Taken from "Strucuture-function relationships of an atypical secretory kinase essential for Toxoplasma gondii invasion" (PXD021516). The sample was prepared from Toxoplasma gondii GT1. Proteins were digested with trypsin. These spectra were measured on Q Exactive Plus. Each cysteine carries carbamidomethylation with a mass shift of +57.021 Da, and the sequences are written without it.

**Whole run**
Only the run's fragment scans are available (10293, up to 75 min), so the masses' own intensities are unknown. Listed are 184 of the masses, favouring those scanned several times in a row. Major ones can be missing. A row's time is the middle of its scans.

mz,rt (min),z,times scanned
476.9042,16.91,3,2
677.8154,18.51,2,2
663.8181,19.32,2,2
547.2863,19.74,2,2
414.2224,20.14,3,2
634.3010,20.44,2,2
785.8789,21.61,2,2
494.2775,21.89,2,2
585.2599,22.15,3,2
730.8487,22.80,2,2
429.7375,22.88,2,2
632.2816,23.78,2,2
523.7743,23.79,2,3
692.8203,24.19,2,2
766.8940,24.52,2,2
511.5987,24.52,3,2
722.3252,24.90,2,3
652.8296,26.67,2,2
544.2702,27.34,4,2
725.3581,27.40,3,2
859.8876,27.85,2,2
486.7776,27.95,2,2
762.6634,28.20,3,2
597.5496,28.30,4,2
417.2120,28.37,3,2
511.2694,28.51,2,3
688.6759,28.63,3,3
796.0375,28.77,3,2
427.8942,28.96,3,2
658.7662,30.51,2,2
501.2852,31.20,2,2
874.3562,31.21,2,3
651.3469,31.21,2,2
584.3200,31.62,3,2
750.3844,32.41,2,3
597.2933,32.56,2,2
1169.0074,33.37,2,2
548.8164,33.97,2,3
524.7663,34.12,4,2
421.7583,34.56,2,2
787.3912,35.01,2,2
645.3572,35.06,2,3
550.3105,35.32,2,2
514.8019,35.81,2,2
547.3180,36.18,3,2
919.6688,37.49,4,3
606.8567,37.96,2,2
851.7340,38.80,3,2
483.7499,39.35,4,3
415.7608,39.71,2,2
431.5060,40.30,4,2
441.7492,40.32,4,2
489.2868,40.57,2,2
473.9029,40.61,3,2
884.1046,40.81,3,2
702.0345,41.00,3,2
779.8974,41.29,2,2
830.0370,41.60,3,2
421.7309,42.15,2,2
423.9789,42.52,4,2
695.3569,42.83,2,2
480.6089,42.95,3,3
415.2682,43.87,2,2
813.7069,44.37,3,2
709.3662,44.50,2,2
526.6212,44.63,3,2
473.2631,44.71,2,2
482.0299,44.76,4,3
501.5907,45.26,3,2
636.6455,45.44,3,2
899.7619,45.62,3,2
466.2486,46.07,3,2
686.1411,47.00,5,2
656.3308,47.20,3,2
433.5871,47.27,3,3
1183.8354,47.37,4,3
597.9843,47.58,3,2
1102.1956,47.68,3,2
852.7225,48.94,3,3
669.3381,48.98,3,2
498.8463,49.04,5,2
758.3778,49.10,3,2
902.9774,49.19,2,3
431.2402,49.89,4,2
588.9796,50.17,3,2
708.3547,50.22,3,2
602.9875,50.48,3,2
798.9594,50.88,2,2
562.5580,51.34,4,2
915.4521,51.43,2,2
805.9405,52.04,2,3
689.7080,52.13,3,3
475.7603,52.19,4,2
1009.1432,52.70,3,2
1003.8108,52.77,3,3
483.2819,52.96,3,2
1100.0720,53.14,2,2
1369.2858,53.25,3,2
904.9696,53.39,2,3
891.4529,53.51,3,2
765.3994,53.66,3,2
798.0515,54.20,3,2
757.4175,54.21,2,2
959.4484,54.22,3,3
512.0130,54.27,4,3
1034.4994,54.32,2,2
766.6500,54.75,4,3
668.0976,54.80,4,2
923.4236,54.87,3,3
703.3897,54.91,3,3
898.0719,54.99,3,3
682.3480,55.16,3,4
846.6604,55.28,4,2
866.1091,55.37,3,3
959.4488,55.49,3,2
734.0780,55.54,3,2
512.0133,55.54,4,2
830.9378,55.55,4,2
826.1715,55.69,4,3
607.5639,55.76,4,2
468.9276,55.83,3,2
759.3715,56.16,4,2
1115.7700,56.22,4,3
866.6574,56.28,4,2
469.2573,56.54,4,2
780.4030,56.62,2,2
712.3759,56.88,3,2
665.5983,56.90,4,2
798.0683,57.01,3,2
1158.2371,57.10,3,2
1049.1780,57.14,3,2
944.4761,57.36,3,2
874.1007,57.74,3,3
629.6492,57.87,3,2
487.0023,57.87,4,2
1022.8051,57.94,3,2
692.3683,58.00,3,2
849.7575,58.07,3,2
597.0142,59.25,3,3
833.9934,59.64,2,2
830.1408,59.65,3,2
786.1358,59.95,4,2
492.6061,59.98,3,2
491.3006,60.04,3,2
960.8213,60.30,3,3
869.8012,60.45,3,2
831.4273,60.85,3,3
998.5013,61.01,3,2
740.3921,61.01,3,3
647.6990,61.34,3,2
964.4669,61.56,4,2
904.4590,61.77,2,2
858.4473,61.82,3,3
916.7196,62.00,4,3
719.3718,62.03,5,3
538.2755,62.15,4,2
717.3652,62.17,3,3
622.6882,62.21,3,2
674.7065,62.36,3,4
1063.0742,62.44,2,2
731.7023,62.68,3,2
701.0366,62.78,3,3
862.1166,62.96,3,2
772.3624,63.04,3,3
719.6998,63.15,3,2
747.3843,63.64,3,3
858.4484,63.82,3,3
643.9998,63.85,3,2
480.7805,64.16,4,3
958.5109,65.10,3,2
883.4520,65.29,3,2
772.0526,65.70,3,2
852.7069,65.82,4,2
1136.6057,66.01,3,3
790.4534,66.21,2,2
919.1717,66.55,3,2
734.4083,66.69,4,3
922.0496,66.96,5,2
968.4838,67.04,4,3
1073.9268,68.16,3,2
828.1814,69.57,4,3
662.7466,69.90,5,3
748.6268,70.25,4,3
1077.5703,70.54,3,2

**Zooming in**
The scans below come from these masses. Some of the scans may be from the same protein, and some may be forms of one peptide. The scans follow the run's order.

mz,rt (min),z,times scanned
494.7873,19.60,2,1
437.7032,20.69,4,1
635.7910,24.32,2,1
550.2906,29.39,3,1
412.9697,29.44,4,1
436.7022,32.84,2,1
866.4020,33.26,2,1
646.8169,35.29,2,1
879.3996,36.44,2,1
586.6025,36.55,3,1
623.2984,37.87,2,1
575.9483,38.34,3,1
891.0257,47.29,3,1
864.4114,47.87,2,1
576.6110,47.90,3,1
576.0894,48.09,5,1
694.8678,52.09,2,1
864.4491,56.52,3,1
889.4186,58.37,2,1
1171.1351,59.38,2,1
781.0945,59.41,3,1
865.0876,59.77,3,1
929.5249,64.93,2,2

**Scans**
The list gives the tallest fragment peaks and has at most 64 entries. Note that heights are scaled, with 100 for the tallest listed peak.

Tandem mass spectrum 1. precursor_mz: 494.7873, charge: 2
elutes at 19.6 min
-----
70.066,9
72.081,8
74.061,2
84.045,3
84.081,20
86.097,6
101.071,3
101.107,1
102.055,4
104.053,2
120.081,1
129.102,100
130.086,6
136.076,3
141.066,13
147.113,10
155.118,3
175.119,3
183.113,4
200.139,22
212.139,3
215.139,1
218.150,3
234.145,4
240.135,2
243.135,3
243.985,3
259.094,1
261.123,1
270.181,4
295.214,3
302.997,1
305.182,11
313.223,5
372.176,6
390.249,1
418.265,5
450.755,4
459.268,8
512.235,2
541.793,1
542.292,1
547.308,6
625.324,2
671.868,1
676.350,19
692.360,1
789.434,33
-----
Ranked matches:
#1 AKIEEISAK [99%]
Marked peaks:
129.102 y1-H2O+
789.434 y7+
200.139 b2+
84.081 imm K-NH3
676.350 y6+
305.182 y3+
147.113 y1+
459.268 y8++
372.176 internal-IEE
86.097 imm L/I
547.308 y5+
130.086 y1-NH3+
313.223 b3+
418.265 y4+
183.113 b2-NH3+
450.755 y8-NH3++
102.055 imm E
218.150 y2+
243.135 internal-IE
84.045 imm E-H2O
295.214 b3-H2O+
259.094 internal-EE
101.107 imm K
215.139 internal-IE-CO

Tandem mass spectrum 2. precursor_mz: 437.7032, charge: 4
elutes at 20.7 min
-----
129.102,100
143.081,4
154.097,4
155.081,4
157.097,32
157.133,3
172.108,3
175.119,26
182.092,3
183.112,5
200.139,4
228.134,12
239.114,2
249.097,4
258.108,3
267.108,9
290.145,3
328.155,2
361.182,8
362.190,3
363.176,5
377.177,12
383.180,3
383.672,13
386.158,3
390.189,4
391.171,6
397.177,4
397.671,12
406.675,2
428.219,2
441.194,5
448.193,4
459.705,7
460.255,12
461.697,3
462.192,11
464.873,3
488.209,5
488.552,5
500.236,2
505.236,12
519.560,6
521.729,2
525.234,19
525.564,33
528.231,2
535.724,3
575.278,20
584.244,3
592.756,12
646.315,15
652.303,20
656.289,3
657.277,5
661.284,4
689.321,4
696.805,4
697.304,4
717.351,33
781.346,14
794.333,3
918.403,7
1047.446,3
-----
Ranked matches:
#1 GVQAAHHEHEFQSDR [99%]
Marked peaks:
129.102 a2+
525.564 b14+++ M+1
157.097 b2+
175.119 y1+
652.303 y5+
525.234 b14+++
781.346 y6+
592.756 y9++
505.236 y4+
377.177 y3+
228.134 internal-VQ
267.108 internal-HE
918.403 y7+
459.705 y7++
441.194 y10+++
488.209 y4-NH3+
488.552 y12+++
143.081 internal-AA
661.284 y10++
249.097 internal-HE-H2O
697.304 y11++ M+1
200.139 internal-VQ-CO
696.805 y11++
290.145 y2+
1047.446 y8+
584.244 y9-NH3++
464.873 y11+++
239.114 internal-HE-CO

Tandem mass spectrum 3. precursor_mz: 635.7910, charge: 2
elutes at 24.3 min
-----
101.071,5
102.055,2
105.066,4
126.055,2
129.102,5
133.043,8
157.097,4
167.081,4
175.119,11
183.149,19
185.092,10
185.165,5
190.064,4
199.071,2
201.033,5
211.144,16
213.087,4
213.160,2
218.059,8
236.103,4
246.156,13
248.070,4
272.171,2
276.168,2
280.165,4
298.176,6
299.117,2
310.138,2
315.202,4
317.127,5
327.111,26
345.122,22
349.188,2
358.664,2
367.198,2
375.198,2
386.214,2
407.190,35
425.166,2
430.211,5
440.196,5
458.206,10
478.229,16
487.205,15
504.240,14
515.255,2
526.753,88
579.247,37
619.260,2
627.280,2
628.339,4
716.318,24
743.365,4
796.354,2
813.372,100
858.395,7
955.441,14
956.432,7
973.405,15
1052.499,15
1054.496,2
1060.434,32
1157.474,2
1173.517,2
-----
Ranked matches:
#1 LPSCPPDEEAR [99%]
Marked peaks:
813.372 y7+
579.247 y10++
407.190 y7++
1060.434 y9+
327.111 internal-PSC-H2O
716.318 y6+
345.122 internal-PSC
183.149 a2+
211.144 b2+
487.205 y8++
973.405 y8+
504.240 y4+
246.156 y2+
175.119 y1+
458.206 b4+
185.092 internal-PS
133.043 imm C(cam)
298.176 b3+
440.196 b4-H2O+
430.211 a4+
157.097 internal-PS-CO
248.070 internal-SC
213.087 internal-PD
280.165 b3-H2O+
167.081 internal-PS-H2O
627.280 prec-NH3++
375.198 y3+
358.664 y6++
102.055 imm E
310.138 y5++

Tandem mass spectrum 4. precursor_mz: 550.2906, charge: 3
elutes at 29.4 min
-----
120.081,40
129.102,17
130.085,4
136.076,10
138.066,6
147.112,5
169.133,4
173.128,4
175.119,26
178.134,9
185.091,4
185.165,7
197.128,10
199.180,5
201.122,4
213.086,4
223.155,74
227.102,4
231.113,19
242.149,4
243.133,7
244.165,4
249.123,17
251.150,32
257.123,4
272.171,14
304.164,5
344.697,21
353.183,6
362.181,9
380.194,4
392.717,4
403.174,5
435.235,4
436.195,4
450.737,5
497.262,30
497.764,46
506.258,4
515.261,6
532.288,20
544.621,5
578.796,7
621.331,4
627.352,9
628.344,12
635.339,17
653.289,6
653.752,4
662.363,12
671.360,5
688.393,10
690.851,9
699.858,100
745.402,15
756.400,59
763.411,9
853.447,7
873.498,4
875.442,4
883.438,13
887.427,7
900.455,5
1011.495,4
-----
Ranked matches:
#1 HIELQQPDRPPYR [99%]
Marked peaks:
699.858 y11++
223.155 a2+
756.400 y12++
251.150 b2+
175.119 y1+
344.697 y5++
532.288 y4+
635.339 y10++
883.438 y7-NH3+
688.393 y5+
136.076 imm Y
362.181 b3-H2O+
690.851 y11-H2O++
243.133 internal-IE
578.796 y9++
515.261 y4-NH3+
671.360 y5-NH3+
450.737 y7++
621.331 b5+
257.123 internal-QQ
380.194 b3+
185.091 internal-PD-CO
506.258 y8-NH3++
1011.495 y8-NH3+
242.149 internal-LQ
213.086 internal-PD
435.235 y3+

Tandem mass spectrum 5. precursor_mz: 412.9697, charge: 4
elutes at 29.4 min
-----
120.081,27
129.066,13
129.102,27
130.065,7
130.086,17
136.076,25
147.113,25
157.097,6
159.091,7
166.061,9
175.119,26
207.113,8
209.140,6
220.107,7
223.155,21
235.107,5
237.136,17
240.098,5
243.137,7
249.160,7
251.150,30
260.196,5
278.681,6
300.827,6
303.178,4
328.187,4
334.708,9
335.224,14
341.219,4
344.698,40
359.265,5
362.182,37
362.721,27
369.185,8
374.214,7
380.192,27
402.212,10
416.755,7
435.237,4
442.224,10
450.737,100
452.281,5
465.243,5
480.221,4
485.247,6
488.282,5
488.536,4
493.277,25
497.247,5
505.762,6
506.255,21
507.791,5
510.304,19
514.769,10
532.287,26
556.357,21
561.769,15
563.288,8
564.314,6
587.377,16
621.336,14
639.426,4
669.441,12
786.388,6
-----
Same neutral mass as scan 4, at another charge and at about the same time. The peaks in common include that scan's b2+, b3+, b5+, y1+, y3+, y4+, y5++ and y7++.
Ranked matches:
#1 HIELQQPDRPPYR [99%]
Marked peaks:
450.737 y7++
344.698 y5++
362.182 b3-H2O+
251.150 b2+
380.192 b3+
175.119 y1+
532.287 y4+
493.277 b4+
136.076 imm Y
506.255 y8-NH3++
223.155 a2+
621.336 b5+
514.769 y8++
402.212 y6++
442.224 y7-NH3++
369.185 internal-PDR
786.388 y6-NH3+
505.762 y8-H2O++
300.827 y7+++
497.247 internal-QPDR
435.237 y3+

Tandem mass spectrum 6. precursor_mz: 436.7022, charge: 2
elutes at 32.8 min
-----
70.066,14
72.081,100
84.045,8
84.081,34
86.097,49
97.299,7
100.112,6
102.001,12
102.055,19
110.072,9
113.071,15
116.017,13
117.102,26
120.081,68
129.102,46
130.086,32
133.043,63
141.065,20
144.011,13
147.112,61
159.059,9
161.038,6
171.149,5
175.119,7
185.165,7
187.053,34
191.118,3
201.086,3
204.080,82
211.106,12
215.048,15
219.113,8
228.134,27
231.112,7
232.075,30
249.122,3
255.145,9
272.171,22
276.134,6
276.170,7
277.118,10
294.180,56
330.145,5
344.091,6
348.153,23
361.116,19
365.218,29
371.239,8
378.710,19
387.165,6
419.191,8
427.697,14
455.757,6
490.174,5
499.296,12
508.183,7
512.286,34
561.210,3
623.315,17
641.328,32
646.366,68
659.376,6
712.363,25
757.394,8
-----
Ranked matches:
#1 CAEFAFK [99%]
Marked peaks:
204.080 a2+
120.081 imm F
133.043 a1+
147.112 y1+
294.180 y2+
129.102 y1-H2O+
512.286 y4+
84.081 imm K-NH3
641.328 y5+
130.086 y1-NH3+
232.075 b2+
365.218 y3+
712.363 y6+
348.153 internal-AEF
102.055 imm E
361.116 b3+
623.315 y5-H2O+
427.697 prec-H2O++
277.118 internal-EF
84.045 imm E-H2O
219.113 internal-FA
419.191 internal-AEFA
276.170 y2-H2O+
508.183 b4+
490.174 b4-H2O+
330.145 internal-AEF-H2O
191.118 internal-FA-CO
201.086 internal-AE
249.122 internal-EF-CO
561.210 b5-H2O+

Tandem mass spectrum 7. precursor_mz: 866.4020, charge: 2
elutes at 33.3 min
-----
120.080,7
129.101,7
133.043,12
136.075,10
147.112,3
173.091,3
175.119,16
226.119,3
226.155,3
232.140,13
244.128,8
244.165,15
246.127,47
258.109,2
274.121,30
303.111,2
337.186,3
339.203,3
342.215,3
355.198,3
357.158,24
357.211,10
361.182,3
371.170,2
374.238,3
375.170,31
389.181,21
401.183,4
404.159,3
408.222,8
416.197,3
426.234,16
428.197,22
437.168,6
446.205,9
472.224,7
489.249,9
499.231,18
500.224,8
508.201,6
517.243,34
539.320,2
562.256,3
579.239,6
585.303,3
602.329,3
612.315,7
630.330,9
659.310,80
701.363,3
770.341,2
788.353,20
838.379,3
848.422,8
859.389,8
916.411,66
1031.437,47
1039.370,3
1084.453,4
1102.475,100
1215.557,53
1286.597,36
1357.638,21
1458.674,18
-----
Ranked matches:
#1 CLTAAIADGAEPSNEGR [99%]
Marked peaks:
1102.475 y11+
659.310 y6+
916.411 y9+
1215.557 y12+
246.127 a2+
1031.437 y10+
1286.597 y13+
517.243 b5+
375.170 b3+
274.121 b2+
357.158 b3-H2O+
428.197 b4-H2O+
1357.638 y14+
788.353 y7+
499.231 b5-H2O+
1458.674 y15+
175.119 y1+
232.140 y2+
133.043 a1+
357.211 internal-LTAA
630.330 b6+
489.249 a5+
446.205 b4+
859.389 y8+
244.128 internal-TAA
612.315 b6-H2O+
173.091 internal-TA
562.256 y5+
701.363 b7+
361.182 y3+
602.329 a6+
226.119 internal-TAA-H2O
770.341 y7-H2O+
258.109 internal-GAE

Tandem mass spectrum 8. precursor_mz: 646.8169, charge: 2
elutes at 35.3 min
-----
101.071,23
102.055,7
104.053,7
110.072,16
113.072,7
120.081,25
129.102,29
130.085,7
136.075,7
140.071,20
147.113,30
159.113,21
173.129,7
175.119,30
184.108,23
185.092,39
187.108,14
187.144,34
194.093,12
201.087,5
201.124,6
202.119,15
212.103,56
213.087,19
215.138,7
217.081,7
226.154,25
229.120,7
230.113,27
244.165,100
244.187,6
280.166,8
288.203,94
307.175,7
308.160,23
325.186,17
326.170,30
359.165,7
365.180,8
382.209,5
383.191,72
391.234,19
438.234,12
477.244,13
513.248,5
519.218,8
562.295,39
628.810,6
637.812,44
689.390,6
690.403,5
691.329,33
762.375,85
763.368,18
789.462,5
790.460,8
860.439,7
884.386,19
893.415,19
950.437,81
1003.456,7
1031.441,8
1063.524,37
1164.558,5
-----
Ranked matches:
#1 QTLGMAEGNFPK [99%]
Marked peaks:
244.165 y2+
762.375 y7+
950.437 y9+
383.191 b4-NH3+
212.103 b2-H2O+
637.812 prec-H2O++
562.295 y5+
1063.524 y10+
187.144 internal-TL-CO
691.329 y6+
147.113 y1+
326.170 b3-NH3+
129.102 y1-H2O+
230.113 b2+
226.154 y2-H2O+
120.081 imm F
101.071 a1+
884.386 b9-H2O+
893.415 y8+
391.234 y3+
213.087 b2-NH3+
325.186 b3-H2O+
202.119 a2+
215.138 internal-TL
104.053 imm M
102.055 imm E
130.085 y1-NH3+
513.248 b5-H2O+
382.209 b4-H2O+
201.087 internal-AE
1164.558 y11+

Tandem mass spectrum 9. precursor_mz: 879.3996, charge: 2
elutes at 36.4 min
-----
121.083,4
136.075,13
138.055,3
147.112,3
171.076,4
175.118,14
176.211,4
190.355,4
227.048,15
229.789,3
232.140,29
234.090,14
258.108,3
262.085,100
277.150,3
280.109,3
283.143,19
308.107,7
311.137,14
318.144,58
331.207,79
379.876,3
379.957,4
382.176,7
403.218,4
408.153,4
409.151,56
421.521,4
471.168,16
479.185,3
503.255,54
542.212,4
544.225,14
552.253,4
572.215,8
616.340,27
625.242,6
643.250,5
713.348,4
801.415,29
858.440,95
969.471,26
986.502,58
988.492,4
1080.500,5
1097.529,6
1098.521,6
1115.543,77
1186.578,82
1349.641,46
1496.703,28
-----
Ranked matches:
#1 TCFYAEQGGQIGDVGR [99%]
Marked peaks:
262.085 b2+
858.440 y9+
1186.578 y12+
331.207 y3+
1115.543 y11+
986.502 y10+
409.151 b3+
503.255 y5+
1349.641 y13+
232.140 y2+
801.415 y8+
1496.703 y14+
616.340 y6+
969.471 y10-NH3+
283.143 internal-FY-CO
471.168 internal-CFY
234.090 a2+
175.118 y1+
311.137 internal-FY
136.075 imm Y
572.215 b4+
382.176 internal-FYA
308.107 internal-CF
625.242 b5-H2O+
1098.521 y11-NH3+
1097.529 y11-H2O+
643.250 b5+
258.108 internal-EQ
280.109 internal-CF-CO

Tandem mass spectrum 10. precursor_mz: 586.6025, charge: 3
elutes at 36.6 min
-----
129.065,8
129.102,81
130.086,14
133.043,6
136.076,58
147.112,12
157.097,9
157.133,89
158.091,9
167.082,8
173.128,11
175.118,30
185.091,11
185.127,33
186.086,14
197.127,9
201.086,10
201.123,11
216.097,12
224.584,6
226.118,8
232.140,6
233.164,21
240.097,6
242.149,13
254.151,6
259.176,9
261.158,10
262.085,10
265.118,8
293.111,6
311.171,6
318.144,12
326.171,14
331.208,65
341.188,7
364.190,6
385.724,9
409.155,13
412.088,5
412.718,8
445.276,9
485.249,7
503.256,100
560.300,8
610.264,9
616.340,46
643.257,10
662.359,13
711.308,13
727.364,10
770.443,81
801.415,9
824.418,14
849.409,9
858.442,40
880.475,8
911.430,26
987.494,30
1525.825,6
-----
Same neutral mass as scan 9, at another charge and at about the same time. Shared peaks include scan 9's b5+, y1+, y2+, y3+, y5+, y6+, y8+ and y9+.
Ranked matches:
#1 TCFYAEQGGQIGDVGR [99%]
Marked peaks:
503.256 y5+
331.208 y3+
136.076 imm Y
616.340 y6+
858.442 y9+
175.118 y1+
409.155 b3+
262.085 b2+
643.257 b5+
158.091 y1-NH3+
801.415 y8+
485.249 y5-H2O+
232.140 y2+
364.190 y7-NH3++
133.043 imm C(cam)

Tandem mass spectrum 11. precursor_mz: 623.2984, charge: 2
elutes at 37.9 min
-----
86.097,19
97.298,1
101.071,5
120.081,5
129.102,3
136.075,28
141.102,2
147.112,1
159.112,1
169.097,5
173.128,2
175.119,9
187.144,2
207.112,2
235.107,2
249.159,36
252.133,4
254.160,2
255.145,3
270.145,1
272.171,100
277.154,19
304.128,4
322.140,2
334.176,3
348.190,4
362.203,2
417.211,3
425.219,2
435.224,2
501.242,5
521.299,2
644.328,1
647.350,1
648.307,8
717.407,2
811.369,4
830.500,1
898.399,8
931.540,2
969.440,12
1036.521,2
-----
Ranked matches:
#1 LYASYFGGDPR [99%]
Marked peaks:
272.171 y2+
249.159 a2+
136.075 imm Y
86.097 imm L/I
277.154 b2+
969.440 y9+
175.119 y1+
648.307 y6+
898.399 y8+
501.242 y5+
120.081 imm F
304.128 internal-YAS-H2O
348.190 b3+
811.369 y7+
255.145 y2-NH3+
417.211 b4-H2O+
322.140 internal-YAS
235.107 internal-YA
254.160 y2-H2O+
435.224 b4+
207.112 internal-YA-CO

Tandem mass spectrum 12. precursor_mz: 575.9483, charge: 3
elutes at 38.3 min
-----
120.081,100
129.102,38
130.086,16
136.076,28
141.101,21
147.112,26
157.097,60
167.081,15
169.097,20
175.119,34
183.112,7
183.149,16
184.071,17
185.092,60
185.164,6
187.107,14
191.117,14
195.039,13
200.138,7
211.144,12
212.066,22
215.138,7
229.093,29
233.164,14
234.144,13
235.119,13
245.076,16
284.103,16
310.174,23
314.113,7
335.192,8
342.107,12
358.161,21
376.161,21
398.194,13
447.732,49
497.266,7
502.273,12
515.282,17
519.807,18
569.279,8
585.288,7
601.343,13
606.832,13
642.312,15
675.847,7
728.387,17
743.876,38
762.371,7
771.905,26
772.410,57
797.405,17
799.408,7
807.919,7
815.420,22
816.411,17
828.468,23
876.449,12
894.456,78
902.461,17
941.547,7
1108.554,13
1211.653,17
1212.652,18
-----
Ranked matches:
#1 NNFLEDVPTEKEYK [99%]
Marked peaks:
120.081 imm F
894.456 y7+
447.732 y7++
129.102 y1-H2O+
229.093 b2+
136.076 imm Y
147.112 y1+
310.174 y2+
212.066 b2-NH3+
376.161 b3+
358.161 internal-LED
797.405 y6+
130.086 y1-NH3+
1108.554 y9+
876.449 y7-H2O+
497.266 y8++
585.288 internal-PTEKE
675.847 y11++

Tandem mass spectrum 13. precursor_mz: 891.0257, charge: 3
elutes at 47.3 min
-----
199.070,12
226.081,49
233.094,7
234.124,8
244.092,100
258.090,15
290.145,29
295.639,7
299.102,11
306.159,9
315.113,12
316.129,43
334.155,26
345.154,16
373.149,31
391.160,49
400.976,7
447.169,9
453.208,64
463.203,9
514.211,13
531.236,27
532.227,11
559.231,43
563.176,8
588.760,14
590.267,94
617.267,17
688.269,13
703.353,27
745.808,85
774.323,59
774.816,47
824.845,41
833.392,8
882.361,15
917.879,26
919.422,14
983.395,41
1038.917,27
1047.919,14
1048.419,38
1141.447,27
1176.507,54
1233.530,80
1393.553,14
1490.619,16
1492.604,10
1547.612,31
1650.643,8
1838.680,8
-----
Ranked matches:
#1 ENFWEMADTGPCGPCSEIHYDR [99%]
Marked peaks:
244.092 b2+
590.267 y4+
745.808 y12++
1233.530 y10+
453.208 y3+
774.323 y13++
1176.507 y9+
226.081 b2-H2O+
391.160 b3+
316.129 internal-WE
559.231 b4-H2O+
824.845 y14++
983.395 y17++
373.149 b3-H2O+
290.145 y2+
703.353 y5+
1038.917 y18-H2O++
917.879 y16++
334.155 internal-FW
617.267 y10++
1490.619 y12+
258.090 internal-PC
882.361 y15++
1047.919 y18++
1393.553 y11+
919.422 y7+
588.760 y9++
688.269 b5-H2O+
315.113 internal-GPC
447.169 internal-WEM
306.159 internal-FW-CO
295.639 y4++

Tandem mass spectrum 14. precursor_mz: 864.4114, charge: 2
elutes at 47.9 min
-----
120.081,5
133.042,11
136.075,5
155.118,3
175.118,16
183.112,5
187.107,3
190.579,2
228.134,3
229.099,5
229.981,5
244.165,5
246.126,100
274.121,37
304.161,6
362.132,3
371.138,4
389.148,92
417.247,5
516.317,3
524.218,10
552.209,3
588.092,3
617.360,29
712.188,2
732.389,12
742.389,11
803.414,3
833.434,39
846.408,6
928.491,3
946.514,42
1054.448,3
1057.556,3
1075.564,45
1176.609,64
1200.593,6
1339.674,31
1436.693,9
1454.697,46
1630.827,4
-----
Ranked matches:
#1 CLDYTELTDTVIER [99%]
Marked peaks:
246.126 a2+
389.148 b3+
1176.609 y10+
1454.697 y12+
1075.564 y9+
946.514 y8+
833.434 y7+
274.121 b2+
1339.674 y11+
617.360 y5+
175.118 y1+
732.389 y6+
133.042 a1+
524.218 a4+
1436.693 y12-H2O+
304.161 y2+
417.247 y3+
136.075 imm Y
371.138 b3-H2O+
552.209 b4+
1057.556 y9-H2O+
516.317 y4+

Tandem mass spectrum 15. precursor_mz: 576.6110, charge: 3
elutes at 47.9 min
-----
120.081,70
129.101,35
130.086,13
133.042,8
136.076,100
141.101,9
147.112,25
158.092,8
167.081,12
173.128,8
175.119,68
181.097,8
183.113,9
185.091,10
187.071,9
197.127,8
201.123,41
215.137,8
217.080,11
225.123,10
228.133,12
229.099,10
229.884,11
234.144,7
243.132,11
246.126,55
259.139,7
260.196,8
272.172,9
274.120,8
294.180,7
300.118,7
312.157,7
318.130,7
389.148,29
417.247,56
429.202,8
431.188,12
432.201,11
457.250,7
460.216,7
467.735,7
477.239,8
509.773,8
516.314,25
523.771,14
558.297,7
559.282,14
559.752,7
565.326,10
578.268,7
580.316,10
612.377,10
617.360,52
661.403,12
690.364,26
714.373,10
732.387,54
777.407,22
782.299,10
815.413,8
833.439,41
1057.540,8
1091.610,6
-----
The same neutral mass as scan 14, in a different charge state and at about the same time. The peaks in common include that scan's b2+, b3+, y1+, y3+, y4+, y5+, y6+ and y7+.
Ranked matches:
#1 CLDYTELTDTVIER [99%]
Marked peaks:
136.076 imm Y
175.119 y1+
417.247 y3+
246.126 a2+
732.387 y6+
617.360 y5+
833.439 y7+
201.123 internal-TV
389.148 b3+
516.314 y4+
243.132 internal-EL
217.080 internal-TD
782.299 b6+
714.373 y6-H2O+
225.123 internal-EL-H2O
183.113 internal-TV-H2O
158.092 y1-NH3+
215.137 internal-LT
274.120 b2+
133.042 a1+
1057.540 y9-H2O+
197.127 internal-LT-H2O
173.128 internal-TV-CO
815.413 y7-H2O+
300.118 internal-TDT-H2O
318.130 internal-TDT

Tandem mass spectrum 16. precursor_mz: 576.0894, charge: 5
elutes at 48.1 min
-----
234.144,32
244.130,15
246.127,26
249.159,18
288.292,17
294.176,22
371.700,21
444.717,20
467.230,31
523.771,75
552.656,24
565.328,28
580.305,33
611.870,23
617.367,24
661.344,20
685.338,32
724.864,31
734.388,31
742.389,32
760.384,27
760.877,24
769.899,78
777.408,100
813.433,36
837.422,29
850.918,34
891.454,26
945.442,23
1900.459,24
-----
Ranked matches:
#1 KSVTENHHLIYGSAYVGENPDAFLSK [90%]
Marked peaks:
777.408 y7+
523.771 b9++
850.918 b15++
580.305 b10++
234.144 y2+
724.864 b13-H2O++
467.230 b8++
565.328 y5+
760.384 y7-NH3+
891.454 y8+
760.877 b14-NH3++

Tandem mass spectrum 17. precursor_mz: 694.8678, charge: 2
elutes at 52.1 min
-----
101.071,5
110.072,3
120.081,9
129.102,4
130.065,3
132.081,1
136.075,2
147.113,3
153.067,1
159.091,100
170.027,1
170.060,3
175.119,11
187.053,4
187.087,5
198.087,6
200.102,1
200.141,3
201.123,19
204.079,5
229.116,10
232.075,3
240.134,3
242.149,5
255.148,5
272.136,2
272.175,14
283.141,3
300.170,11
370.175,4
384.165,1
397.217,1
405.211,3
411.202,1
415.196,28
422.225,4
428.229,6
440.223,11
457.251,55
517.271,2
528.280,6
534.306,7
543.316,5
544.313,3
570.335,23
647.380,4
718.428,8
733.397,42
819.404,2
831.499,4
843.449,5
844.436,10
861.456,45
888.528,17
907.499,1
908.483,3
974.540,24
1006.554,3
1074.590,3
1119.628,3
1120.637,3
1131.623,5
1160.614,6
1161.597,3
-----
Ranked matches:
#1 DIWLQYLPANR [99%]
Marked peaks:
159.091 imm W
457.251 y4+
861.456 y7+
733.397 y6+
415.196 b3+
974.540 y8+
570.335 y5+
201.123 a2+
272.175 internal-IW-CO
175.119 y1+
300.170 internal-IW
440.223 y4-NH3+
229.116 b2+
844.436 y7-NH3+
428.229 internal-WLQ
528.280 b4+
1160.614 y9+
101.071 imm Q
242.149 internal-LQ
283.141 internal-PAN
405.211 internal-LQY
272.136 y2-NH3+
819.404 b6+
136.075 imm Y

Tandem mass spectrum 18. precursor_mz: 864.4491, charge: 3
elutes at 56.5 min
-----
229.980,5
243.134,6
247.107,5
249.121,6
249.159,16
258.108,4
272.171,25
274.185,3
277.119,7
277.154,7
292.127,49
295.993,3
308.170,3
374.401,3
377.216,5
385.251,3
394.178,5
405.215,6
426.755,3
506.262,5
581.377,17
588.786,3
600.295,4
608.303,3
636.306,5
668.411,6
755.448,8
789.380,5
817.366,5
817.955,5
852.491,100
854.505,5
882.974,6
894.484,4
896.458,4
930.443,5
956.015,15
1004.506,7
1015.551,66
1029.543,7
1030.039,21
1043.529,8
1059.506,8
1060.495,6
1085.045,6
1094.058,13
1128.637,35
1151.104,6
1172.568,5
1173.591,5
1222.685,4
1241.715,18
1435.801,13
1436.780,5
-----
Ranked matches:
#1 GAYLEFFEAQGHLIYPSSPVIPR [99%]
Marked peaks:
852.491 y8+
1015.551 y9+
292.127 b3+
1128.637 y10+
272.171 y2+
1241.715 y11+
581.377 y5+
249.159 internal-YL-CO
956.015 y17++
1094.058 y19++
1435.801 y13+
755.448 y7+
277.119 internal-EF
1029.543 y18++
277.154 internal-YL
1085.045 y19-H2O++
249.121 internal-EF-CO
668.411 y6+
405.215 b4+
243.134 internal-LE
817.955 y15++
377.216 a4+
426.755 y8++
385.251 y3+
308.170 internal-GHL

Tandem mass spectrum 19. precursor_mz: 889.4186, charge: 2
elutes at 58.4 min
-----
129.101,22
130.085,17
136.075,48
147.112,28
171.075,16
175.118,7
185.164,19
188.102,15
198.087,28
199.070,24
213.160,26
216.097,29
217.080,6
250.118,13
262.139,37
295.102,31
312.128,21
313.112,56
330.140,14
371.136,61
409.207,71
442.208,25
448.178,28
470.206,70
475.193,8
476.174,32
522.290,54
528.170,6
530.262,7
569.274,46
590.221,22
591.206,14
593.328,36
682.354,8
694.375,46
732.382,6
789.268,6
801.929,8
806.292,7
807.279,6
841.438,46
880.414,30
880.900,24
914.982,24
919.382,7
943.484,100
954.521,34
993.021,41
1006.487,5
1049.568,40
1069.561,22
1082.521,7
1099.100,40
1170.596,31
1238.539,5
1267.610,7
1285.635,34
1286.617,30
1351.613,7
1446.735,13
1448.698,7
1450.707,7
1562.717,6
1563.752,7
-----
Ranked matches:
#1 QSNYDTDLFTALFDK [99%]
Marked peaks:
409.207 y3+
313.112 b3-NH3+
522.290 y4+
136.075 imm Y
694.375 y6+
841.438 y7+
262.139 y2+
593.328 y5+
954.521 y8+
1285.635 y11+
476.174 b4-NH3+
1170.596 y10+
880.414 prec-H2O++
216.097 b2+
198.087 b2-H2O+
147.112 y1+
199.070 b2-NH3+
880.900 prec-NH3++
1069.561 y9+
590.221 b5-H2O+
129.101 y1-H2O+
312.128 b3-H2O+
130.085 y1-NH3+
188.102 a2+
330.140 b3+
591.206 b5-NH3+
475.193 b4-H2O+
1448.698 y12+
806.292 b7-H2O+
1267.610 y11-H2O+
919.382 b8-H2O+
1351.613 b12-H2O+
217.080 internal-DT
1562.717 y13+
807.279 b7-NH3+
1238.539 b11-H2O+

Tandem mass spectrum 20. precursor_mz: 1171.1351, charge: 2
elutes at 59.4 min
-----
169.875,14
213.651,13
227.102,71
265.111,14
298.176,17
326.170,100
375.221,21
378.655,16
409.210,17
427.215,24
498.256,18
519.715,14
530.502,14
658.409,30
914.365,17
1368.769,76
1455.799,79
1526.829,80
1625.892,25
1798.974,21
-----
Ranked matches:
#1 FAPEVTAVASPTGENLVAVILDK [90%]
Marked peaks:
326.170 internal-PEV
1526.829 y15+
1455.799 y14+
1368.769 y13+
227.102 internal-PE
658.409 y6+
1625.892 y16+
427.215 internal-PEVT
375.221 y3+

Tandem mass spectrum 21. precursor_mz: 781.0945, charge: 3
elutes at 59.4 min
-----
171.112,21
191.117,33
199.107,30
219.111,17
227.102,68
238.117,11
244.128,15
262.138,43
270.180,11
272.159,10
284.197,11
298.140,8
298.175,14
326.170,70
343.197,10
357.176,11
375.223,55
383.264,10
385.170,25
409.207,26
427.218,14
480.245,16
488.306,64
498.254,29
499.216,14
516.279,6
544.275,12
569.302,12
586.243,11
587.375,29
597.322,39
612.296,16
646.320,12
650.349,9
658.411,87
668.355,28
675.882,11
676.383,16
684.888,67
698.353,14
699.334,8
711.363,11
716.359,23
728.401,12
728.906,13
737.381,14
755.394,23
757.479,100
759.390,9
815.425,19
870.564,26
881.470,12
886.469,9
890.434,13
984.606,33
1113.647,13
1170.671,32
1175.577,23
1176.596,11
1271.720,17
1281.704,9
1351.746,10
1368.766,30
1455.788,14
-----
The same neutral mass as scan 20, in a different charge state and at about the same time. The peaks in common include scan 20's y3+, y6+, y13+ and y14+.
Ranked matches:
#1 FAPEVTAVASPTGENLVAVILDK [99%]
Marked peaks:
757.479 y7+
658.411 y6+
326.170 internal-PEV
227.102 internal-PE
684.888 y13++
488.306 y4+
375.223 y3+
262.138 y2+
597.322 internal-PEVTAV
191.117 a2+
984.606 y9+
1170.671 y11+
199.107 internal-PT
1368.766 y13+
498.254 internal-PEVTA
587.375 y5+
870.564 y8+
385.170 internal-PTGE
716.359 b7+
171.112 internal-AV
815.425 b8+
1271.720 y12+
219.111 b2+
676.383 y13-NH3++
612.296 internal-PTGENL
244.128 y2-H2O+
698.353 b7-H2O+
427.218 internal-PEVT
499.216 internal-PTGEN
1455.788 y14+
1113.647 y10+
728.906 y14++ M+1
728.401 y14++
544.275 b5+
357.176 internal-ENL
675.882 y13-H2O++
270.180 internal-VAV
284.197 internal-LVA
1351.746 y13-NH3+
343.197 internal-TAVA
383.264 internal-LVAV
272.159 internal-VTA
886.469 b9+
298.140 internal-APE
516.279 a5+

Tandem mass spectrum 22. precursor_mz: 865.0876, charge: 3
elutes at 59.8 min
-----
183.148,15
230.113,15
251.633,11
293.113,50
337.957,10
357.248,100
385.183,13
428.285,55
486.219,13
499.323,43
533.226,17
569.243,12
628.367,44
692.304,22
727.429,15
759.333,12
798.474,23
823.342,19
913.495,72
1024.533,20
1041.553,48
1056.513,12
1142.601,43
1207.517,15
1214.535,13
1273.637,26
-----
Ranked matches:
#1 YEWNVMNQAALMTQDAVEAAPIK [99%]
Marked peaks:
357.248 y3+
913.495 y9+
428.285 y4+
293.113 b2+
1041.553 y10+
628.367 y6+
499.323 y5+
1142.601 y11+
1273.637 y12+
798.474 y8+
692.304 b5+
1024.533 y10-NH3+
823.342 b6+
727.429 y7+
1207.517 b10+
230.113 internal-TQ
385.183 internal-NQAA

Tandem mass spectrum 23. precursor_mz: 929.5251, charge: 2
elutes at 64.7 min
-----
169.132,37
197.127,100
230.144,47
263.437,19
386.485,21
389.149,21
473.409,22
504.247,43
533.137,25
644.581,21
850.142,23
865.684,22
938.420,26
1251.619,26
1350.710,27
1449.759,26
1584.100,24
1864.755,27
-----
Ranked matches:
#1 LVPVVVSLLGETFPEMK [90%]
Marked peaks:
504.247 y4+
1350.710 y12+
1449.759 y13+
938.420 y8+
1251.619 y11+

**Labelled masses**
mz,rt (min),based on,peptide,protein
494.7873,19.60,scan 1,AKIEEISAK,Alanine--tRNA ligase (S7WHV1)
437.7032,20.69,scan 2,GVQAAHHEHEFQSDR,Apical membrane antigen AMA1 (S7WI53)
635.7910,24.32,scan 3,LPSCPPDEEAR,Alanine--tRNA ligase (S7WHV1)
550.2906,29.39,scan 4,HIELQQPDRPPYR,Apical membrane antigen AMA1 (S7WI53)
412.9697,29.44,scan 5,HIELQQPDRPPYR,Apical membrane antigen AMA1 (S7WI53)
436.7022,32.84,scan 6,CAEFAFK,Apical membrane antigen AMA1 (S7WI53)
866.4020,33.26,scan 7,CLTAAIADGAEPSNEGR,Alanine--tRNA ligase (S7WHV1)
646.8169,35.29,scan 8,QTLGMAEGNFPK,Alanine--tRNA ligase (S7WHV1)
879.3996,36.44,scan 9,TCFYAEQGGQIGDVGR,Alanine--tRNA ligase (S7WHV1)
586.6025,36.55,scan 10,TCFYAEQGGQIGDVGR,Alanine--tRNA ligase (S7WHV1)
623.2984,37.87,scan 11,LYASYFGGDPR,Alanine--tRNA ligase (S7WHV1)
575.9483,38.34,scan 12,NNFLEDVPTEKEYK,Apical membrane antigen AMA1 (S7WI53)
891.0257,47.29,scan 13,ENFWEMADTGPCGPCSEIHYDR,Alanine--tRNA ligase (S7WHV1)
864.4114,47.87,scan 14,CLDYTELTDTVIER,Apical membrane antigen AMA1 (S7WI53)
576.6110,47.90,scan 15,CLDYTELTDTVIER,Apical membrane antigen AMA1 (S7WI53)
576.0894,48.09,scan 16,KSVTENHHLIYGSAYVGENPDAFLSK,Apical membrane antigen AMA1 (S7WI53)
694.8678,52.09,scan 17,DIWLQYLPANR,Alanine--tRNA ligase (S7WHV1)
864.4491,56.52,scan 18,GAYLEFFEAQGHLIYPSSPVIPR,Alanine--tRNA ligase (S7WHV1)
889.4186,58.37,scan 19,QSNYDTDLFTALFDK,Alanine--tRNA ligase (S7WHV1)
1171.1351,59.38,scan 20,FAPEVTAVASPTGENLVAVILDK,Alanine--tRNA ligase (S7WHV1)
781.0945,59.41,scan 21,FAPEVTAVASPTGENLVAVILDK,Alanine--tRNA ligase (S7WHV1)
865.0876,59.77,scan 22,YEWNVMNQAALMTQDAVEAAPIK,Alanine--tRNA ligase (S7WHV1)
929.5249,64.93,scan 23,LVPVVVSLLGETFPEMK,Alanine--tRNA ligase (S7WHV1)

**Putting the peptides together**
- Scans 1, 3, 7, 8, 9, 10, 11, 13, 17, 18, 19, 20, 21, 22 and 23: 13 peptides of Alanine--tRNA ligase (TGGT1_219540, S7WHV1). These scans cover residues 253-261, 274-296, 395-427, 435-456, 517-531, 567-583, 600-628, 756-778 and 790-828 of its 1280 residues.
- Scans 2, 4, 5, 6, 12, 14, 15 and 16: 6 peptides of Apical membrane antigen AMA1 (TGGT1_255260, S7WI53). These scans cover residues 123-149, 194-200, 260-285, 304-317 and 515-529 of its 569 residues.